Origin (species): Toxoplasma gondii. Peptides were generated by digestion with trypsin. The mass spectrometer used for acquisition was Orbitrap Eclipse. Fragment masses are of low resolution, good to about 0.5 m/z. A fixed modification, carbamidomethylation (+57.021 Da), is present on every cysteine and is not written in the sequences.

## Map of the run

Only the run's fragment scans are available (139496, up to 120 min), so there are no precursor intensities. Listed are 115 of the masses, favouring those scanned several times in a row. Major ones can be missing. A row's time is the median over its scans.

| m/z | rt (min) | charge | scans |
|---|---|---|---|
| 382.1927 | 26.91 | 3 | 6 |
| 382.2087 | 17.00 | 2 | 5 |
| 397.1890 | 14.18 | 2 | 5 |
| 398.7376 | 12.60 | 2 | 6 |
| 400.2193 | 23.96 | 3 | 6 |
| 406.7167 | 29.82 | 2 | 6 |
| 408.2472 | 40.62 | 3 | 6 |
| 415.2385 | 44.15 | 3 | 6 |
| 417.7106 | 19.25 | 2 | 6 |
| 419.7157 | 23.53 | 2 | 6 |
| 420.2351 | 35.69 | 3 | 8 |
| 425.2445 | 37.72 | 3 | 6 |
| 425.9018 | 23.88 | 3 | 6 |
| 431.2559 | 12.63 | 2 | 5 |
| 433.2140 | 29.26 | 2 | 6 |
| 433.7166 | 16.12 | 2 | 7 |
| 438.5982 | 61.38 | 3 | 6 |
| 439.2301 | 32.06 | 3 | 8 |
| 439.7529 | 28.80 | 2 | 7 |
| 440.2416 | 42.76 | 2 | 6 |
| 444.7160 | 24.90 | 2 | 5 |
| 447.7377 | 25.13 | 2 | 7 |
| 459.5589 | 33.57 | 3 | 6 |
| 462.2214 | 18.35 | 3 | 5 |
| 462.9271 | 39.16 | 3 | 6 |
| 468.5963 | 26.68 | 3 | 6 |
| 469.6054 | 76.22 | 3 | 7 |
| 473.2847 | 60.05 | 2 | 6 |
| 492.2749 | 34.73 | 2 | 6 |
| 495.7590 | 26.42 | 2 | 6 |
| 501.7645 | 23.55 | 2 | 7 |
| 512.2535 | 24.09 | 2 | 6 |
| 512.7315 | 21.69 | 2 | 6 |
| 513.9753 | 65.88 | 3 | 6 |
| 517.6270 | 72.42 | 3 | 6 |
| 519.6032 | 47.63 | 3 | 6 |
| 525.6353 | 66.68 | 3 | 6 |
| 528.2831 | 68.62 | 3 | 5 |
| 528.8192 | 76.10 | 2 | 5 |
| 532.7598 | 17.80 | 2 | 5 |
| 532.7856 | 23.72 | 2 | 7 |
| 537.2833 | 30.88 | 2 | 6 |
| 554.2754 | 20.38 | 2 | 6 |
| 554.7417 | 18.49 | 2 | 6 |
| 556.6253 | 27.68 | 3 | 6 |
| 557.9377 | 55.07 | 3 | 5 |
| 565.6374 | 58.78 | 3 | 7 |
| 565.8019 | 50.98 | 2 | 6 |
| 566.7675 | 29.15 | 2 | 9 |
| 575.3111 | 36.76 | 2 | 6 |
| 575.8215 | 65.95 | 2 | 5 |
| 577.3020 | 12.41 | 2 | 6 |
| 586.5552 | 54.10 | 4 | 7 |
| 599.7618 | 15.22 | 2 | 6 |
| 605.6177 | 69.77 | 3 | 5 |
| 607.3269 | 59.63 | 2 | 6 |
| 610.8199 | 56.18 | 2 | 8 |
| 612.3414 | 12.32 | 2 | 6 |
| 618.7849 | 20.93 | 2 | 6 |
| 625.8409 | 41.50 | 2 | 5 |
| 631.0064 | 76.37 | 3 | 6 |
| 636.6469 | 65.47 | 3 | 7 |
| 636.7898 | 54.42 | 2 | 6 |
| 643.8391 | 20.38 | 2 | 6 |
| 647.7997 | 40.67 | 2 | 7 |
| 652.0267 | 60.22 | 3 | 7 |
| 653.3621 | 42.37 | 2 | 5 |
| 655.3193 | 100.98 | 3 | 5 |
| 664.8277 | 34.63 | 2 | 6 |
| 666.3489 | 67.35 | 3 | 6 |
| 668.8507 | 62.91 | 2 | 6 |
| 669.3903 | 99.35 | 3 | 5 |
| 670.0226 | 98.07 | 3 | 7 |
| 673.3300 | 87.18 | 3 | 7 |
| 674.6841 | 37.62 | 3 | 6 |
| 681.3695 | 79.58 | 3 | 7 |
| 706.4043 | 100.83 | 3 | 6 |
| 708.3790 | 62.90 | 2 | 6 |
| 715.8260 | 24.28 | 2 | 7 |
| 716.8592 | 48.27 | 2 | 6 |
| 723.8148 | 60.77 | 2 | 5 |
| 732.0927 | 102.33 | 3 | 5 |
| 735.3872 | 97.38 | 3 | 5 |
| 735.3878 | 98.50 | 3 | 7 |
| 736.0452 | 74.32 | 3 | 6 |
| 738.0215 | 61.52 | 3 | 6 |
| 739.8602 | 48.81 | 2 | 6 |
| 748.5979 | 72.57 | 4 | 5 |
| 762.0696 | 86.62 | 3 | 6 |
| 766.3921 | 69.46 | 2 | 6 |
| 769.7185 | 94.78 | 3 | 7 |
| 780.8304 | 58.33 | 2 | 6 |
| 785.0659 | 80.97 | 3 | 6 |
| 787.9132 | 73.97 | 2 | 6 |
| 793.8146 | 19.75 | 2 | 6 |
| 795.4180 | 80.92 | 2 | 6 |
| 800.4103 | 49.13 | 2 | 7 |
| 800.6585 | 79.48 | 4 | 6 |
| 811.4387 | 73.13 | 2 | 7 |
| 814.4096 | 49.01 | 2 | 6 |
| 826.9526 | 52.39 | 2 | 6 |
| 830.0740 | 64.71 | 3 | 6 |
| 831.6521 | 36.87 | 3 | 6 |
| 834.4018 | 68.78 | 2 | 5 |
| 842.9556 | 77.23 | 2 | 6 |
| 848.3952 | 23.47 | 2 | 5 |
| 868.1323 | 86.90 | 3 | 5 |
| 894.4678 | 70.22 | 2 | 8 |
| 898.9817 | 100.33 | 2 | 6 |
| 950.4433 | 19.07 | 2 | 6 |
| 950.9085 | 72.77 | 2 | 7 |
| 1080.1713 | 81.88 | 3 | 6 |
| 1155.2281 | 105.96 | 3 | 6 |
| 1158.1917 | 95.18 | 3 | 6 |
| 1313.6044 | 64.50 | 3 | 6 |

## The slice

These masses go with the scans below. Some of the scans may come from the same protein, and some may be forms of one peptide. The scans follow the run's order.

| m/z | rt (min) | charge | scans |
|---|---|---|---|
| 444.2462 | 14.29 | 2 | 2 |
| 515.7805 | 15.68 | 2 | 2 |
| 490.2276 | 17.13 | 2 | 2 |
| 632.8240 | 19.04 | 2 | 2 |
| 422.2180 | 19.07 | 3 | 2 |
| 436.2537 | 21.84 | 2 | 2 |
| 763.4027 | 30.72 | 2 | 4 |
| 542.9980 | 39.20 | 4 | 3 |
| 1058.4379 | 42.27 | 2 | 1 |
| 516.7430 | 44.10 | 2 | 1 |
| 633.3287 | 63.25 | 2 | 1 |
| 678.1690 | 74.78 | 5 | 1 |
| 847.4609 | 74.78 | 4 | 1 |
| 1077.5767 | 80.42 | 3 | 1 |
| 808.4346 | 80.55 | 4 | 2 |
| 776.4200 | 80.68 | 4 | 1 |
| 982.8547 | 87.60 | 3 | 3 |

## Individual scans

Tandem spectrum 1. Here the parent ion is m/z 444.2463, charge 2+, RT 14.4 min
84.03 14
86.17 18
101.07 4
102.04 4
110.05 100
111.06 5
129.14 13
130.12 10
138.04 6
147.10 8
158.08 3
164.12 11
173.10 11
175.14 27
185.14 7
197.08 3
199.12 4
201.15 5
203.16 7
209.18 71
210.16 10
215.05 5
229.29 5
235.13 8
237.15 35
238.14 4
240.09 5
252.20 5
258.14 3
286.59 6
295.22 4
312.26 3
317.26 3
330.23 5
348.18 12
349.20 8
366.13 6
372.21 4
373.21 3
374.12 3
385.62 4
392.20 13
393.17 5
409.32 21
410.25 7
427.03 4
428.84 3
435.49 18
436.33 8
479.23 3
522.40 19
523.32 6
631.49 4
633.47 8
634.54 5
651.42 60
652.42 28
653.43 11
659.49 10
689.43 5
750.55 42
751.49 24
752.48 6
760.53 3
Ion assignments:
- immonium L/I, 86.17
- y1, 175.14
- a2, 209.18
- b2, 237.15
- y2-NH3, 295.22
- y2, 312.26
- b3-H2O, 348.18
- y3-NH3, 392.20
- y3-NH3 isotope, 393.17
- y3, 409.32
- y3 isotope, 410.25
- precursor-H2O++, 435.49
- b4, 479.23
- y4, 522.40
- y4 isotope, 523.32
- y5-H2O, 633.47
- y5, 651.42
- y5 isotope, 652.42
- y6, 750.55
- y6 isotope, 751.49
Call: HVELPHR
Assignment confidence: 0.99
From: Uncharacterized protein (TGME49_295420, A0A125YIK6)

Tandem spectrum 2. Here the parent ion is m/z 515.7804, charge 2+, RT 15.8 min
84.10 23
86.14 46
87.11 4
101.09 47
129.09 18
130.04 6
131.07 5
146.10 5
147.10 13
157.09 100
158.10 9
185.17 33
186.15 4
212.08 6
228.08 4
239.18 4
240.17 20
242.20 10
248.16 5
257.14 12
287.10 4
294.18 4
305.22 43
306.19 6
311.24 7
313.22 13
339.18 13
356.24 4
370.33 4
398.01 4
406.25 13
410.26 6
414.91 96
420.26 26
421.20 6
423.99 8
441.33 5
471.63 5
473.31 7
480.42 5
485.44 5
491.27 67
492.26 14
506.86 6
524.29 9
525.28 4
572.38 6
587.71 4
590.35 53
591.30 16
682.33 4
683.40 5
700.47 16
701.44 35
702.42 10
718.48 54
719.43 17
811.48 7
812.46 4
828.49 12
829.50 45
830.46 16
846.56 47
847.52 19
Ion assignments:
- immonium L/I, 86.14
- y1-H2O, 129.09
- y1, 147.10
- a2, 157.09
- b2, 185.17
- y2, 248.16
- y3, 305.22
- b3, 313.22
- y4, 420.26
- y4 isotope, 421.20
- y8++, 423.99
- b4, 441.33
- y5-H2O, 473.31
- y9++, 480.42
- y5, 491.27
- y5 isotope, 492.26
- precursor-H2O++, 506.86
- y6-H2O, 572.38
- y6, 590.35
- y6 isotope, 591.30
- y7-H2O, 700.47
- y7, 718.48
- y7 isotope, 719.43
- y8-H2O, 828.49
- y8, 846.56
- y8 isotope, 847.52
Call: ALQQVADGTK
Assignment confidence: 0.99
From: Uncharacterized protein (TGME49_295420, A0A125YIK6)

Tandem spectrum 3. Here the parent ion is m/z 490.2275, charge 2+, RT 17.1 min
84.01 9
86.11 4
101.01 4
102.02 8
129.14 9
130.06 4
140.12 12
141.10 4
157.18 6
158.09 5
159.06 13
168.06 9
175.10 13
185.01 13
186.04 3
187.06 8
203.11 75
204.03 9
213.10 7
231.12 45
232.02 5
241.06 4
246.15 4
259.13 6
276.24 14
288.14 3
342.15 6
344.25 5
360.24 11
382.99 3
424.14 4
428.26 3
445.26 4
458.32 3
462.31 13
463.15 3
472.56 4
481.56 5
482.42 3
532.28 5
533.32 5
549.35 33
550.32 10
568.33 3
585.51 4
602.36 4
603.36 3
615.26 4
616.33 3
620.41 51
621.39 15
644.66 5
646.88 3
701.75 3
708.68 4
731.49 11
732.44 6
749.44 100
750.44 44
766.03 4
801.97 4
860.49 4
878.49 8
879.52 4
Ion assignments:
- y1-H2O, 157.18
- immonium W, 159.06
- y1, 175.10
- a2, 203.11
- b2-H2O, 213.10
- b2, 231.12
- y2, 276.24
- b3-H2O, 342.15
- b3, 360.24
- y3-NH3, 445.26
- y3, 462.31
- y3 isotope, 463.15
- y4-NH3, 532.28
- y4, 549.35
- y4 isotope, 550.32
- y5-H2O, 602.36
- y5, 620.41
- y5 isotope, 621.39
- y6-H2O, 731.49
- y6, 749.44
- y6 isotope, 750.44
- y7-H2O, 860.49
- y7, 878.49
- y7 isotope, 879.52
Call: TEEASWTR
Assignment confidence: 0.99
From: Uncharacterized protein (TGME49_295420, A0A125YIK6)

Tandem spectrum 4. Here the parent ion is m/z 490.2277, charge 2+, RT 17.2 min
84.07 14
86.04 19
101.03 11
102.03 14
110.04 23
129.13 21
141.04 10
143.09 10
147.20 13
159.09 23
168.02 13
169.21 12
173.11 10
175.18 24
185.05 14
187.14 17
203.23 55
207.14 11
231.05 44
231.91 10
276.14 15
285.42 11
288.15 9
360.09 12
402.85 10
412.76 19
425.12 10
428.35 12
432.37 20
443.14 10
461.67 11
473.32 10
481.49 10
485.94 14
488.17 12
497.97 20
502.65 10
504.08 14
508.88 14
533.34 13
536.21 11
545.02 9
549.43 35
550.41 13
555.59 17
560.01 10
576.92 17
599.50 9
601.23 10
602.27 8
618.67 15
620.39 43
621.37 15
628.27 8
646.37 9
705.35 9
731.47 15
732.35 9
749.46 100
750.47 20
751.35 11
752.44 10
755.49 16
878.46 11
Same precursor as scan 3 and at about the same time. Shared peaks include that scan's b2, b3, y1, y2, y4, y5, y6 and y7.
Ion assignments:
- immonium W, 159.09
- y1, 175.18
- a2, 203.23
- b2, 231.05
- y2, 276.14
- b3, 360.09
- precursor-H2O++, 481.49
- y4, 549.43
- y4 isotope, 550.41
- y5, 620.39
- y5 isotope, 621.37
- y6, 749.46
- y6 isotope, 750.47
- y7, 878.46
Call: TEEASWTR
Assignment confidence: 0.99
From: Uncharacterized protein (TGME49_295420, A0A125YIK6)

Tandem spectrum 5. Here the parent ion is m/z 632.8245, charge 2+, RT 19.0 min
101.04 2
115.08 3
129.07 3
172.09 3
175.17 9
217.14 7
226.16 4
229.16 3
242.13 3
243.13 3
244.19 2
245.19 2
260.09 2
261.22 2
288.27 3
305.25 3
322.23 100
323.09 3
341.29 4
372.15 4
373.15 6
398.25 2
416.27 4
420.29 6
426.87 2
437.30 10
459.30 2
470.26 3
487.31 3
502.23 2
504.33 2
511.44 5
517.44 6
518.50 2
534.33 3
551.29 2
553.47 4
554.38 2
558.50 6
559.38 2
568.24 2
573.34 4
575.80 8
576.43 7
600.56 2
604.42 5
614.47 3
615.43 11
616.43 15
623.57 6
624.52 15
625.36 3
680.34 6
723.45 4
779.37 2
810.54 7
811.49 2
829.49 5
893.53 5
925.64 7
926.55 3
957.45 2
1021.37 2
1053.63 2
Ion assignments:
- b2, 115.08
- y1, 175.17
- y2, 288.27
- b4-H2O, 322.23
- b5-H2O, 437.30
- y4, 553.47
- y4 isotope, 554.38
- y10++, 575.80
- y11++, 604.42
- y5, 624.52
- y5 isotope, 625.36
- y6, 723.45
- y7, 810.54
- y7 isotope, 811.49
- y8, 925.64
- y8 isotope, 926.55
- y9, 1053.63
Call: GGPQDSVAHQLR
Assignment confidence: 0.99
From: Uncharacterized protein (TGME49_295420, A0A125YIK6)

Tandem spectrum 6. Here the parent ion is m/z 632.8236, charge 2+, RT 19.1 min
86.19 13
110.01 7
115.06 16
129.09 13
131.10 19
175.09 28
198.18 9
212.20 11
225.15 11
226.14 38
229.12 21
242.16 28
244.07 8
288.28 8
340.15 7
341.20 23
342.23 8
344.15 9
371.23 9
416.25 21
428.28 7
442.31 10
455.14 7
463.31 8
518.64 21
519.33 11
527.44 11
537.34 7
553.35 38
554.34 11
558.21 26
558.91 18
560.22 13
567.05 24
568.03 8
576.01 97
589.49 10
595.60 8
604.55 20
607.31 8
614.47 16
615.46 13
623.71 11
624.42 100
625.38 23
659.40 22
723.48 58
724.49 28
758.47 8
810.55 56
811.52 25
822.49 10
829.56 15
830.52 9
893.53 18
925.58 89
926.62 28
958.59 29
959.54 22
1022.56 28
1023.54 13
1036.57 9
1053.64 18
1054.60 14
The same precursor as scan 5 and at about the same time. Shared peaks include that scan's y2, y4, y6, y7, y8, y9, y10++ and y11++.
Ion assignments:
- immonium L/I, 86.19
- immonium H, 110.01
- b2, 115.06
- y1, 175.09
- b3, 212.20
- y2, 288.28
- b4, 340.15
- y3, 416.25
- b5, 455.14
- y8++, 463.31
- y9++, 527.44
- y4, 553.35
- y4 isotope, 554.34
- y10++, 576.01
- y11-H2O++, 595.60
- y11++, 604.55
- y5-NH3, 607.31
- y6, 723.48
- y6 isotope, 724.49
- y7, 810.55
- y7 isotope, 811.52
- y8, 925.58
- y8 isotope, 926.62
- y9-NH3, 1036.57
- y9, 1053.64
- y9 isotope, 1054.60
Call: GGPQDSVAHQLR
Assignment confidence: 0.99
From: Uncharacterized protein (TGME49_295420, A0A125YIK6)

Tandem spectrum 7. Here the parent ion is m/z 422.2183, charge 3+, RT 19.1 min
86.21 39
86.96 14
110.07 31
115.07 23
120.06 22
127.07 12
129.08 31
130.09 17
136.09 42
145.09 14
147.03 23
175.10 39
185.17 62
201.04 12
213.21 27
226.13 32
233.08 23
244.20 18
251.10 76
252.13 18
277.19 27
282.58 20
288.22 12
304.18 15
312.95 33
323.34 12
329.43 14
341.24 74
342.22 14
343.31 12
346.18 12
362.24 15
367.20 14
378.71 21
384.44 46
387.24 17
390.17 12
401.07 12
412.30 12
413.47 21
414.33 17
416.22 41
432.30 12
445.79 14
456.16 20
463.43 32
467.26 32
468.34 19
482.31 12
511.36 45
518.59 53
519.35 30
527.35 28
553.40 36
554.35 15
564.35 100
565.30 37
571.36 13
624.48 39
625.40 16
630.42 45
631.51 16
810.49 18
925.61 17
Same neutral mass as scan 6, in a different charge state and at about the same time. Recurring here: that scan's y1, y2, y3, y4, y7, y8, y8++ and y9++.
Ion assignments:
- immonium L/I, 86.21
- immonium H, 110.07
- b2, 115.07
- y1, 175.10
- y4++, 277.19
- y2, 288.22
- y6++, 362.24
- y10+++, 384.44
- y3, 416.22
- y8++, 463.43
- y9++, 527.35
- y4, 553.40
- y4 isotope, 554.35
- y5, 624.48
- y5 isotope, 625.40
- y7, 810.49
- y8, 925.61
Call: GGPQDSVAHQLR
Assignment confidence: 0.99
From: Uncharacterized protein (TGME49_295420, A0A125YIK6)

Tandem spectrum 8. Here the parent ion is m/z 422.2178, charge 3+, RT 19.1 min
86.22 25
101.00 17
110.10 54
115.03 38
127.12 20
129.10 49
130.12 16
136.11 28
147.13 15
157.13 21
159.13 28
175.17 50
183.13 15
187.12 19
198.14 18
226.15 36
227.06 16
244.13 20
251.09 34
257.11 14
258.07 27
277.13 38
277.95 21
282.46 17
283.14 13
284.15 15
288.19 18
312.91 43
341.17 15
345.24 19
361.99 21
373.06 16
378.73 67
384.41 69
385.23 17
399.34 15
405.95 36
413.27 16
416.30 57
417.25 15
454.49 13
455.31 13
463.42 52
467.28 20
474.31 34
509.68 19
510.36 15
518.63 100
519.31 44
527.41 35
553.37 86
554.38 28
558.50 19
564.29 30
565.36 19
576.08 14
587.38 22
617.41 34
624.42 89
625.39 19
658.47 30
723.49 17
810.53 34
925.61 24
The same neutral mass as scan 6, in a different charge state and at about the same time. The peaks in common include scan 6's y3, y4, y6, y7, y8, y8++, y9++ and y10++.
Ion assignments:
- immonium L/I, 86.22
- immonium H, 110.10
- b2, 115.03
- y1-H2O, 157.13
- y1, 175.17
- y2, 288.19
- y5++, 312.91
- y10+++, 384.41
- y7++, 405.95
- y3, 416.30
- y3 isotope, 417.25
- y8++, 463.42
- y9++, 527.41
- y4, 553.37
- y4 isotope, 554.38
- y10++, 576.08
- y5, 624.42
- y5 isotope, 625.39
- y6, 723.49
- y7, 810.53
- y8, 925.61
Call: GGPQDSVAHQLR
Assignment confidence: 0.99
From: Uncharacterized protein (TGME49_295420, A0A125YIK6)

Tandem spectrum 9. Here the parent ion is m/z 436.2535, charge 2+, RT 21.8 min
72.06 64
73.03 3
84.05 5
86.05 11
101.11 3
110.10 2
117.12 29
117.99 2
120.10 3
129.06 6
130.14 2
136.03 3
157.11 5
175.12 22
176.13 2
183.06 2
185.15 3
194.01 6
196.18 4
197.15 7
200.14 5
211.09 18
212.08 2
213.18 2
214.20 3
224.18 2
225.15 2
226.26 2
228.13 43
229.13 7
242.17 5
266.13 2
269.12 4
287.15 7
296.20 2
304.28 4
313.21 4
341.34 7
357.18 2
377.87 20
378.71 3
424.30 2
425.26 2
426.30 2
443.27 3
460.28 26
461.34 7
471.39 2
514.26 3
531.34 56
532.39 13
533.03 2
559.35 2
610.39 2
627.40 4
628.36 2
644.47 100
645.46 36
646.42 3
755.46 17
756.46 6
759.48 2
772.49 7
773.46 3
Ion assignments:
- immonium L/I, 86.05
- y1-H2O, 157.11
- y1, 175.12
- a2, 200.14
- b2-NH3, 211.09
- b2, 228.13
- y2-NH3, 287.15
- y2, 304.28
- a3, 313.21
- b3, 341.34
- y7-H2O++, 377.87
- y4-NH3, 443.27
- y4, 460.28
- y4 isotope, 461.34
- y5-NH3, 514.26
- y5, 531.34
- y5 isotope, 532.39
- y6-NH3, 627.40
- y6-NH3 isotope, 628.36
- y6, 644.47
- y6 isotope, 645.46
- y7-NH3, 755.46
- y7-NH3 isotope, 756.46
- y7, 772.49
- y7 isotope, 773.46
Call: VQLAGVER
Assignment confidence: 0.99
From: Uncharacterized protein (TGME49_295420, A0A125YIK6)

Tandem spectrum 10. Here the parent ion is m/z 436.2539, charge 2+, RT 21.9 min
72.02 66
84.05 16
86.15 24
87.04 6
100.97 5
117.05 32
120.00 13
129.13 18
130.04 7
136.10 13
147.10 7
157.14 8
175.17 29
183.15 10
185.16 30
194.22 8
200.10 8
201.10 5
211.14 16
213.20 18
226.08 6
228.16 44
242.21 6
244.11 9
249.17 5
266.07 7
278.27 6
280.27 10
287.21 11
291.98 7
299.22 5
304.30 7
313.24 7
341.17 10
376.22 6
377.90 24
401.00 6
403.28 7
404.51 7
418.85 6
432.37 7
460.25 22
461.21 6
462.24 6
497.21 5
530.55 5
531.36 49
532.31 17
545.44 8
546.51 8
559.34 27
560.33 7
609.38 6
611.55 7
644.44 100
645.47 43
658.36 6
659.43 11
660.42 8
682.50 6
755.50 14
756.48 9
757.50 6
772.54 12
Same precursor as scan 9 and at about the same time. Shared peaks include scan 9's b2, b3, y1, y2, y4, y5, y6 and y7.
Ion assignments:
- immonium L/I, 86.15
- y1-H2O, 157.14
- y1, 175.17
- a2, 200.10
- b2-NH3, 211.14
- b2, 228.16
- y2-NH3, 287.21
- y2, 304.30
- a3, 313.24
- b3, 341.17
- y7-H2O++, 377.90
- y3, 403.28
- y4, 460.25
- y4 isotope, 461.21
- y5, 531.36
- y5 isotope, 532.31
- y6, 644.44
- y6 isotope, 645.47
- y7-NH3, 755.50
- y7, 772.54
Call: VQLAGVER
Assignment confidence: 0.99
From: Uncharacterized protein (TGME49_295420, A0A125YIK6)

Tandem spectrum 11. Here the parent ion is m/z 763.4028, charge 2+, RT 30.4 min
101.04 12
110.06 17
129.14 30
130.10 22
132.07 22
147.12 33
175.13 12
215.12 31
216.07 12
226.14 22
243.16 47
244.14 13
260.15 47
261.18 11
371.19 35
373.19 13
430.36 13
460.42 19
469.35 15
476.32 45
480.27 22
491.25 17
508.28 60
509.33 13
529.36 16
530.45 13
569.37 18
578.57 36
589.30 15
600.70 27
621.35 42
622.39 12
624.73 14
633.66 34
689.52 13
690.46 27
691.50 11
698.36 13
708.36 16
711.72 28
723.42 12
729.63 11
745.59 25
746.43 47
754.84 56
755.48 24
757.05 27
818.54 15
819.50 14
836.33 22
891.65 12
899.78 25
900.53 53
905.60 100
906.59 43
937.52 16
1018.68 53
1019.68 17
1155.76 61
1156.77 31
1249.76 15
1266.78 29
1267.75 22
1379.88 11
Ion assignments:
- immonium H, 110.06
- y1-H2O, 129.14
- y1, 147.12
- a2, 215.12
- b2-NH3, 226.14
- b2, 243.16
- y2, 260.15
- b3, 371.19
- b8++, 469.35
- y4, 476.32
- a4, 480.27
- b4-NH3, 491.25
- b4, 508.28
- b4 isotope, 509.33
- b10++ or y10-H2O++, 569.37
- y10++, 578.57
- y5, 589.30
- b5, 621.35
- b5 isotope, 622.39
- y6, 690.46
- y6 isotope, 691.50
- b6, 708.36
- precursor-H2O++, 754.84
- y7, 818.54
- b7, 836.33
- y8, 905.60
- y8 isotope, 906.59
- b8, 937.52
- y9, 1018.68
- y9 isotope, 1019.68
- y10, 1155.76
- y10 isotope, 1156.77
- b11 or y11-NH3, 1266.78
- b12, 1379.88
Call: NQQHISQTLSELK
Assignment confidence: 0.99
From: Uncharacterized protein (TGME49_295420, A0A125YIK6)

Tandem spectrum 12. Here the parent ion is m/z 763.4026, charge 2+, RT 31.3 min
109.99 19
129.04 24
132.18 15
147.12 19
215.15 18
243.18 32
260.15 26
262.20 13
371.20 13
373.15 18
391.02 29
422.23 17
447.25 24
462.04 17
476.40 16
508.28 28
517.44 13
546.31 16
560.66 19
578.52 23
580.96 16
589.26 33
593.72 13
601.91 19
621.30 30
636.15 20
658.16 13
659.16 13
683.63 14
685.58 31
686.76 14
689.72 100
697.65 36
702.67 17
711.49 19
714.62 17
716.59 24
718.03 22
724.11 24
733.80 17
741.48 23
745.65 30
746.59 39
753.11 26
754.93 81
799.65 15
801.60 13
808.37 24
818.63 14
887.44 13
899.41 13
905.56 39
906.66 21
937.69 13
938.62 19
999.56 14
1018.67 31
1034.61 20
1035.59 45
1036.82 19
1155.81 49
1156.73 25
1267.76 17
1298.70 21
The same precursor as scan 11. The peaks in common include that scan's y2, y4, y5, y7, y8, y9, y10 and y10++.
Ion assignments:
- immonium H, 109.99
- y1, 147.12
- a2, 215.15
- b2, 243.18
- y2, 260.15
- b3, 371.20
- y4, 476.40
- b4, 508.28
- y10++, 578.52
- y5, 589.26
- b5, 621.30
- y12-H2O++, 697.65
- y7, 818.63
- y8, 905.56
- y8 isotope, 906.66
- y9, 1018.67
- y10, 1155.81
- y10 isotope, 1156.73
Call: NQQHISQTLSELK
Assignment confidence: 0.99
From: Uncharacterized protein (TGME49_295420, A0A125YIK6)

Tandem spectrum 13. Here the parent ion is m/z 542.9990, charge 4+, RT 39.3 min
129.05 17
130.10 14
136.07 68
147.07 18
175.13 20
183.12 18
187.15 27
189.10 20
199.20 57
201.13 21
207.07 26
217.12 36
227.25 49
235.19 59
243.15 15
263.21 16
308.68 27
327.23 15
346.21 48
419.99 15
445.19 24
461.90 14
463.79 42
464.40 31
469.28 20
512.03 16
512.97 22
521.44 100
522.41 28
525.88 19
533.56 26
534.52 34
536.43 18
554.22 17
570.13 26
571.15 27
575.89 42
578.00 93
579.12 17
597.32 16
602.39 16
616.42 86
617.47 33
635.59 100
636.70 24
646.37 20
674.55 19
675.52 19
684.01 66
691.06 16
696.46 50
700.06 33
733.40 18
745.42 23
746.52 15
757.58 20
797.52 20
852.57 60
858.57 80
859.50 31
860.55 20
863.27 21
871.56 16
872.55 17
Ion assignments:
- y1, 175.13
- a2, 189.10
- b2, 217.12
- b3, 346.21
- b4, 445.19
- y7++, 463.79
- y8++, 521.44
- y14+++, 575.89
- y9++, 578.00
- y4, 597.32
- y10++, 635.59
- y11++, 700.06
- y14++, 863.27
Call: SEEVPDNEDIDSLEEHRR
Assignment confidence: 0.99
From: Uncharacterized protein (TGME49_295420, A0A125YIK6)

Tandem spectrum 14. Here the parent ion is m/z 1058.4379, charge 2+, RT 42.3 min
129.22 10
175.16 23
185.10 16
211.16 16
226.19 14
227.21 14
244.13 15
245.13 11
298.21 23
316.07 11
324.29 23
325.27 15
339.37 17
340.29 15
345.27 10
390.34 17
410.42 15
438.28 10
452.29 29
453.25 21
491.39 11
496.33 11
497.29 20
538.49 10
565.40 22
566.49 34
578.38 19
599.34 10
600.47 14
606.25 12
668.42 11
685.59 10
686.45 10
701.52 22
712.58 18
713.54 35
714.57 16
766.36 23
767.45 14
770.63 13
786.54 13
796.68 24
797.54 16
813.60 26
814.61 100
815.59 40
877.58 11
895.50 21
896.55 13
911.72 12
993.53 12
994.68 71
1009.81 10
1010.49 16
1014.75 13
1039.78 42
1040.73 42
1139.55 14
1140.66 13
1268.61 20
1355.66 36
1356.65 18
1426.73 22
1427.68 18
Ion assignments:
- y1 or a2, 175.16
- b2-H2O, 185.10
- b3-H2O, 298.21
- y3, 390.34
- y4, 491.39
- y5, 578.38
- y7, 766.36
- y7 isotope, 767.45
- y8, 895.50
- y8 isotope, 896.55
- y9-NH3, 993.53
- y9, 1010.49
- y10, 1139.55
- y11, 1268.61
- y12, 1355.66
- y12 isotope, 1356.65
- y13, 1426.73
- y13 isotope, 1427.68
Call: TTLEDEASEEDEGMSTSQR selected as M+1
Assignment confidence: 0.99
From: Uncharacterized protein (TGME49_295420, A0A125YIK6)

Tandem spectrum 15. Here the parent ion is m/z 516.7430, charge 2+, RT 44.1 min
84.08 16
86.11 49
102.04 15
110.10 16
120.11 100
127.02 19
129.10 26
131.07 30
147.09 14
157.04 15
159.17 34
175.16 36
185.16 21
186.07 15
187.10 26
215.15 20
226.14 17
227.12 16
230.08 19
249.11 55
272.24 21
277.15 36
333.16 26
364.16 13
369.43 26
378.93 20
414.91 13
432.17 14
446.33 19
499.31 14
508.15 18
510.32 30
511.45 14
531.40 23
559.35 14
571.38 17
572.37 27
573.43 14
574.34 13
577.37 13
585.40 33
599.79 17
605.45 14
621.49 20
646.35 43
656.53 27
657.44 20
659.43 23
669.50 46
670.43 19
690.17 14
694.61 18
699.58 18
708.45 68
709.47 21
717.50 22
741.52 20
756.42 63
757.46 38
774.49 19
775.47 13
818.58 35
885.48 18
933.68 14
Ion assignments:
- y1, 175.16
- a2, 249.11
- b2, 277.15
- b3, 364.16
- y6++, 378.93
- y4, 572.37
- y5, 669.50
- y5 isotope, 670.43
- y6, 756.42
- y6 isotope, 757.46
- y7, 885.48
Call: FESPSYFR
Assignment confidence: 0.80
Other possibilities: anything else (0.20)
From: Uncharacterized protein (TGME49_295420, A0A125YIK6), if the peptide is right

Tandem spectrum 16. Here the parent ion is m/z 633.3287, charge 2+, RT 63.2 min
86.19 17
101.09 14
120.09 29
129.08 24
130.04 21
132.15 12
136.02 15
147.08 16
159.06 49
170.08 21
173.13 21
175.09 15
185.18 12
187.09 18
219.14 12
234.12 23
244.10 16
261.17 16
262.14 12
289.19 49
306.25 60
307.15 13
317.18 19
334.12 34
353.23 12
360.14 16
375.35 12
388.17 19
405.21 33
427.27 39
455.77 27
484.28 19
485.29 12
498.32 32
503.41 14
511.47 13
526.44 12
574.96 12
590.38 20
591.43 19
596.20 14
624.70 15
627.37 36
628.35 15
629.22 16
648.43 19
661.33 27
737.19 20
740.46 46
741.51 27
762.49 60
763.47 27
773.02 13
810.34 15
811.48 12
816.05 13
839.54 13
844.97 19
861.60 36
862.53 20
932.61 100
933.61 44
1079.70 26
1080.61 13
Ion assignments:
- immonium L/I, 86.19
- immonium F, 120.09
- y1, 147.08
- a2, 306.25
- b2, 334.12
- y3, 375.35
- b3, 405.21
- y4, 503.41
- y5, 590.38
- precursor-H2O++, 624.70
- a6, 648.43
- y6, 661.33
- y7, 762.49
- y8, 861.60
- y8 isotope, 862.53
- y9, 932.61
- y9 isotope, 933.61
- y10, 1079.70
- y10 isotope, 1080.61
Call: WFAVTASQLDK
Assignment confidence: 0.99
From: Uncharacterized protein (TGME49_295420, A0A125YIK6)

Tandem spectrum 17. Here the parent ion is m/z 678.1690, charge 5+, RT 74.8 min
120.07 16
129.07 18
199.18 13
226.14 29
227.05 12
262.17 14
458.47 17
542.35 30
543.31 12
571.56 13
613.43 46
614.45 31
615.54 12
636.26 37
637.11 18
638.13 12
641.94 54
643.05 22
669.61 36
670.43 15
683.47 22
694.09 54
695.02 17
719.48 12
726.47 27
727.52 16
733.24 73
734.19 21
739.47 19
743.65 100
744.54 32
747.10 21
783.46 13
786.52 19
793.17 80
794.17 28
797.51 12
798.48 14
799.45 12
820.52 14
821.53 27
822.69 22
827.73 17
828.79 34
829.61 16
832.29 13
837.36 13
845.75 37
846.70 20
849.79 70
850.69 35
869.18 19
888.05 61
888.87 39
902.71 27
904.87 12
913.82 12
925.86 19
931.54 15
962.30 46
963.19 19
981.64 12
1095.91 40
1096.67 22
Ion assignments:
- a1, 129.07
- b5, 542.35
- b5 isotope, 543.31
- b6, 613.43
- y17+++, 641.94
- b15++, 683.47
- y12++, 694.09
- b7, 726.47
- b7 isotope, 727.52
- b16++, 733.24
- y13++, 743.65
- b8, 783.46
- y14++, 793.17
- b18++, 845.75
- y15++ or y24+++, 849.79
- y25+++, 869.18
- y26+++, 888.05
- y16++, 913.82
- y27+++, 925.86
- y17++, 962.30
- y20++, 1095.91
Call: RLGNTALGGGGDKPAVPQLVVDEVVVVDDGRQR
Assignment confidence: 0.90
From: Uncharacterized protein (TGME49_295420, A0A125YIK6)

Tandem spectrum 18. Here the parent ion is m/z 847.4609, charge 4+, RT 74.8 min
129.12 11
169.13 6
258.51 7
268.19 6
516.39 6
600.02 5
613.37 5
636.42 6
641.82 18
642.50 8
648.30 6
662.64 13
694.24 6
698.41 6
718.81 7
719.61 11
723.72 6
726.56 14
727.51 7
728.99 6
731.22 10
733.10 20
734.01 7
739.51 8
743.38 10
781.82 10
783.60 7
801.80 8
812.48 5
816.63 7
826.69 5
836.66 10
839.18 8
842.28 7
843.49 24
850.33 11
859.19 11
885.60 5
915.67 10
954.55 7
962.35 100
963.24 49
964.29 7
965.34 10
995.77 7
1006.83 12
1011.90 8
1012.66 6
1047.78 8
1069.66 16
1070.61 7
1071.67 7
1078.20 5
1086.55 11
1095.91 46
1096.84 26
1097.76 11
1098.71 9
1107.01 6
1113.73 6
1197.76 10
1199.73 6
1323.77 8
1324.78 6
The same neutral mass as scan 17, in a different charge state and at about the same time. The peaks in common include scan 17's b7, b8, b16++, y12++, y17++, y17+++ and y20++.
Ion assignments:
- a1, 129.12
- y4, 516.39
- y17+++, 641.82
- y12++, 694.24
- b7, 726.56
- b7 isotope, 727.51
- y20+++, 731.22
- b16++, 733.10
- y13++ or b23-H2O+++, 743.38
- b17++, 781.82
- b8, 783.60
- b18-H2O++, 836.66
- b11, 954.55
- y17++, 962.35
- y18++, 1011.90
- b12, 1069.66
- b12 isotope, 1070.61
- y20++, 1095.91
- b13, 1197.76
Call: RLGNTALGGGGDKPAVPQLVVDEVVVVDDGRQR
Assignment confidence: 0.90
From: Uncharacterized protein (TGME49_295420, A0A125YIK6)

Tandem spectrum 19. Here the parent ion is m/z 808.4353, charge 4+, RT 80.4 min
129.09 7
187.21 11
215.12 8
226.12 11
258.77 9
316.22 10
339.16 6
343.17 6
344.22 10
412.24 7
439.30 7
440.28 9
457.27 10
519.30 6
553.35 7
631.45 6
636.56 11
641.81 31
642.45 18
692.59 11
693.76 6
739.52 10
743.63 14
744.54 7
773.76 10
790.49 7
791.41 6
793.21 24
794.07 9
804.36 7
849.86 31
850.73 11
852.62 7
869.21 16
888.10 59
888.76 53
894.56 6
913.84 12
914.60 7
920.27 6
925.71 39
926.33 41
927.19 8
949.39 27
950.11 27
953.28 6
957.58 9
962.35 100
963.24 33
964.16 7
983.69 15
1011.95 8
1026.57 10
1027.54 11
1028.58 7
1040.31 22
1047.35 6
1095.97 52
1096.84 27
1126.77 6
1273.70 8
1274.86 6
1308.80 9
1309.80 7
Against scan 17, this peptide measures about 156.10 Da lighter. Recurring here: that scan's y13++, y14++, y17++, y17+++, y20++, y25+++, y26+++ and y27+++. Moved by the same mass: scan 17's b6 to 457.27 (b5 here).
Ion assignments:
- y4++, 258.77
- y5++, 316.22
- b5-H2O, 439.30
- b5-NH3, 440.28
- b5, 457.27
- b6-NH3, 553.35
- y5, 631.45
- y11++, 636.56
- y17+++, 641.81
- y13++, 743.63
- y21+++, 773.76
- y14++, 793.21
- y24+++ or y15++, 849.86
- y25+++, 869.21
- y26+++, 888.10
- y16++ or b20-H2O++, 913.84
- y27+++, 925.71
- y28+++, 949.39
- y17++, 962.35
- y18++, 1011.95
- y9-NH3, 1026.57
- y31+++, 1040.31
- y19++, 1047.35
- y20++, 1095.97
- b15, 1308.80
- b15 isotope, 1309.80
Call: LGNTALGGGGDKPAVPQLVVDEVVVVDDGRQR
Assignment confidence: 0.99
From: Uncharacterized protein (TGME49_295420, A0A125YIK6)

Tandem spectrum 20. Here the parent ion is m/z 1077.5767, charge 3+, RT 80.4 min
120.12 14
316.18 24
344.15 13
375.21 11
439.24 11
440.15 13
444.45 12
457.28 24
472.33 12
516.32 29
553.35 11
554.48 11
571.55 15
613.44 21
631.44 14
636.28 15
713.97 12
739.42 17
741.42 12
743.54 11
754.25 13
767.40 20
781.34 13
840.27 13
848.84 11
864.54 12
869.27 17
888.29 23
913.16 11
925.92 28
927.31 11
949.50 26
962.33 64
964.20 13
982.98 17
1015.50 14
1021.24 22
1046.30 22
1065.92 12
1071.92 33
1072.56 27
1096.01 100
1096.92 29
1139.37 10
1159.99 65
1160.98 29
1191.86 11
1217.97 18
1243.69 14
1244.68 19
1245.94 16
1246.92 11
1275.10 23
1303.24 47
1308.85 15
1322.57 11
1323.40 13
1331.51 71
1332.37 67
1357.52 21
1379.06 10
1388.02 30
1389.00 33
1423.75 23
The same neutral mass as scan 19, at another charge and at about the same time. Recurring here: that scan's b5, b15, y5, y5++, y13++, y17++, y20++ and y28+++.
Ion assignments:
- y5++, 316.18
- b5-H2O, 439.24
- b5-NH3, 440.15
- b5, 457.28
- y4, 516.32
- b6-NH3, 553.35
- y5, 631.44
- b9, 741.42
- y13++, 743.54
- b17++, 767.40
- b10-NH3, 781.34
- b19-H2O++, 864.54
- y28+++, 949.50
- y17++, 962.33
- y29+++, 982.98
- y30+++, 1021.24
- precursor-H2O+++, 1071.92
- y20++, 1096.01
- y21++, 1159.99
- y23++, 1245.94
- b15, 1308.85
- y26++, 1331.51
- y27++, 1388.02
- y28++, 1423.75
Call: LGNTALGGGGDKPAVPQLVVDEVVVVDDGRQR
Assignment confidence: 0.90
From: Uncharacterized protein (TGME49_295420, A0A125YIK6)

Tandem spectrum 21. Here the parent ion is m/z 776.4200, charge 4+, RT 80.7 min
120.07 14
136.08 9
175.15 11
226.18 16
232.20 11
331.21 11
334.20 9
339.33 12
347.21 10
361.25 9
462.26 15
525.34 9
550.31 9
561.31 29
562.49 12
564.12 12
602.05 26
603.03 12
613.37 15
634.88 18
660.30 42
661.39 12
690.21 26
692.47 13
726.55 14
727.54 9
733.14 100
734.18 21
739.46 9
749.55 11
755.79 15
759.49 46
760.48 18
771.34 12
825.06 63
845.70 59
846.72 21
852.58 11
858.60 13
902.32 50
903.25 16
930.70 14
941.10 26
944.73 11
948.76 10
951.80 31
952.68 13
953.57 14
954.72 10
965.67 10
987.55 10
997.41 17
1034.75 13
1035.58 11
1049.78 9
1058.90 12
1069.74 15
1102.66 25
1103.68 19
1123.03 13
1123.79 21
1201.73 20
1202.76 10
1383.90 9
Relative to scan 17, the neutral mass is about 284.16 Da lighter. Shared peaks include scan 17's b6, b7, b16++ and b18++. Shifted by that mass, divided by the ion's charge: scan 17's y20++ to 953.57 (y18++ here).
Ion assignments:
- y1, 175.15
- y2, 232.20
- y3, 347.21
- y4, 462.26
- b5-NH3, 525.34
- y5, 561.31
- y5 isotope, 562.49
- b6, 613.37
- y6, 660.30
- y6 isotope, 661.39
- b7, 726.55
- b16++, 733.14
- y7, 759.49
- y7 isotope, 760.48
- y25-H2O+++, 825.06
- b18++, 845.70
- y8, 858.60
- b19++, 902.32
- y18-H2O++, 944.73
- b20++, 951.80
- y18++, 953.57
- y9, 987.55
- b22-H2O++, 1049.78
- b22++, 1058.90
- b12, 1069.74
- y10, 1102.66
- y11, 1201.73
- y11 isotope, 1202.76
Call: RLGNTALGGGGDKPAVPQLVVDEVVVVDDGR
Assignment confidence: 0.99
From: Uncharacterized protein (TGME49_295420, A0A125YIK6)

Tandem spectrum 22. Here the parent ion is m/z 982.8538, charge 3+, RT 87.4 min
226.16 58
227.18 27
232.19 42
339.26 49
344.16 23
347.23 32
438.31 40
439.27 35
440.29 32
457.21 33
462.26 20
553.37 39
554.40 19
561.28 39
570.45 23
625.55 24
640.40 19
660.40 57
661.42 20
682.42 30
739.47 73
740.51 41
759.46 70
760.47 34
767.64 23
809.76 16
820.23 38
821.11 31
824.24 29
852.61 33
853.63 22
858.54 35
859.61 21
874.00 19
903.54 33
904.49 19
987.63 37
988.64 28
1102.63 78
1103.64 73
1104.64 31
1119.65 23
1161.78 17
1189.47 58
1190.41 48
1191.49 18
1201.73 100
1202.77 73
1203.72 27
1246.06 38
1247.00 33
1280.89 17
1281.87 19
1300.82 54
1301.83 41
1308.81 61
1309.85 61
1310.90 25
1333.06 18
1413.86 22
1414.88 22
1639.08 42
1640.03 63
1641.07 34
Compared with scan 21, this peptide measures about 156.11 Da lighter. The peaks in common include scan 21's y4, y5, y6, y7, y8, y9, y10 and y11. Shifted by that mass, divided by the ion's charge: that scan's b7 to 570.45 (b6 here), b18++ to 767.64 (b17++ here), b19++ to 824.24 (b18++ here).
Ion assignments:
- y2, 232.19
- y3, 347.23
- y4, 462.26
- b6-NH3, 553.37
- b6-NH3 isotope, 554.40
- y5, 561.28
- b6, 570.45
- y6, 660.40
- y6 isotope, 661.42
- y7, 759.46
- y7 isotope, 760.47
- b17++, 767.64
- y15++, 820.23
- b18++, 824.24
- y8, 858.54
- y8 isotope, 859.61
- y9, 987.63
- y9 isotope, 988.64
- y10, 1102.63
- y24++, 1189.47
- y11, 1201.73
- y11 isotope, 1202.77
- y25++, 1246.06
- y12, 1300.82
- y12 isotope, 1301.83
- b15, 1308.81
- b15 isotope, 1309.85
- y13, 1413.86
- y13 isotope, 1414.88
- y15, 1639.08
Call: LGNTALGGGGDKPAVPQLVVDEVVVVDDGR
Assignment confidence: 0.99
From: Uncharacterized protein (TGME49_295420, A0A125YIK6)

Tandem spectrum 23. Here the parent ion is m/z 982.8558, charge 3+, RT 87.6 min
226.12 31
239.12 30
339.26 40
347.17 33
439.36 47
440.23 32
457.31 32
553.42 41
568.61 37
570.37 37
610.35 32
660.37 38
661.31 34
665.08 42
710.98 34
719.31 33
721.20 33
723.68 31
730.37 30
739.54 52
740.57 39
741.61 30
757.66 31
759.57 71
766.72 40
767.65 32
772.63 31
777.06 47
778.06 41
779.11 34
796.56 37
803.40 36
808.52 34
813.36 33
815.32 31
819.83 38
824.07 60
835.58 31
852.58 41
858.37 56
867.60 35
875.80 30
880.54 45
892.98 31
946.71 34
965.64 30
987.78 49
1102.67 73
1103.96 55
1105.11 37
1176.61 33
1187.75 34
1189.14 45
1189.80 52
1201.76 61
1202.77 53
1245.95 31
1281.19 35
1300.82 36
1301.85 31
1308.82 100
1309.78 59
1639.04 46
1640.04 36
Same precursor as scan 22 and at about the same time. Shared peaks include scan 22's y7, y9, y10, y11, y12, y15, y24++ and y25++.
Ion assignments:
- y3, 347.17
- b5-H2O, 439.36
- b5, 457.31
- b6, 570.37
- y6, 660.37
- y7, 759.57
- b18++, 824.07
- y9, 987.78
- y10, 1102.67
- y21++, 1103.96
- y24++, 1189.14
- y11, 1201.76
- y11 isotope, 1202.77
- y25++, 1245.95
- y26++, 1281.19
- y12, 1300.82
- y12 isotope, 1301.85
- b15, 1308.82
- b15 isotope, 1309.78
- y15, 1639.04
- y15 isotope, 1640.04
Call: LGNTALGGGGDKPAVPQLVVDEVVVVDDGR
Assignment confidence: 0.90
From: Uncharacterized protein (TGME49_295420, A0A125YIK6)

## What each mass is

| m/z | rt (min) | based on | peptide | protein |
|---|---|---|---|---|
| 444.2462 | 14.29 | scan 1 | HVELPHR | Uncharacterized protein (A0A125YIK6) |
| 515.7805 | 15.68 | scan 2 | ALQQVADGTK | Uncharacterized protein (A0A125YIK6) |
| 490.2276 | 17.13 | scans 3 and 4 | TEEASWTR | Uncharacterized protein (A0A125YIK6) |
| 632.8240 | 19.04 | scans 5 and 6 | GGPQDSVAHQLR | Uncharacterized protein (A0A125YIK6) |
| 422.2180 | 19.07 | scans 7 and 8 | GGPQDSVAHQLR | Uncharacterized protein (A0A125YIK6) |
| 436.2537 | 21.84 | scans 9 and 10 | VQLAGVER | Uncharacterized protein (A0A125YIK6) |
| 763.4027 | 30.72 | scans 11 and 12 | NQQHISQTLSELK | Uncharacterized protein (A0A125YIK6) |
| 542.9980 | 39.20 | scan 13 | SEEVPDNEDIDSLEEHRR | Uncharacterized protein (A0A125YIK6) |
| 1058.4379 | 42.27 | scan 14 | TTLEDEASEEDEGMSTSQR selected as M+1 | Uncharacterized protein (A0A125YIK6) |
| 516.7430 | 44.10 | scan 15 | FESPSYFR (uncertain) | Uncharacterized protein (A0A125YIK6), if the peptide is right |
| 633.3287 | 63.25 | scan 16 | WFAVTASQLDK | Uncharacterized protein (A0A125YIK6) |
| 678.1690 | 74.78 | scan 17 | RLGNTALGGGGDKPAVPQLVVDEVVVVDDGRQR | Uncharacterized protein (A0A125YIK6) |
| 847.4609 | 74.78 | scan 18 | RLGNTALGGGGDKPAVPQLVVDEVVVVDDGRQR | Uncharacterized protein (A0A125YIK6) |
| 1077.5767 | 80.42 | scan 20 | LGNTALGGGGDKPAVPQLVVDEVVVVDDGRQR | Uncharacterized protein (A0A125YIK6) |
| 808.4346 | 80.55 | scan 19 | LGNTALGGGGDKPAVPQLVVDEVVVVDDGRQR | Uncharacterized protein (A0A125YIK6) |
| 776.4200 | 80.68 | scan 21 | RLGNTALGGGGDKPAVPQLVVDEVVVVDDGR | Uncharacterized protein (A0A125YIK6) |
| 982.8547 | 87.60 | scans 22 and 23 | LGNTALGGGGDKPAVPQLVVDEVVVVDDGR | Uncharacterized protein (A0A125YIK6) |

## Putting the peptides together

- Scans 1, 2, 3, 4, 5, 6, 7, 8, 9, 10, 11, 12, 13, 14, 16, 17, 18, 19, 20, 21, 22 and 23: 13 peptides of Uncharacterized protein (TGME49_295420, A0A125YIK6). These scans cover residues 307-331, 371-378, 436-445, 454-464, 499-510 and 522-594 of its 735 residues. Scan 15 may belong here too.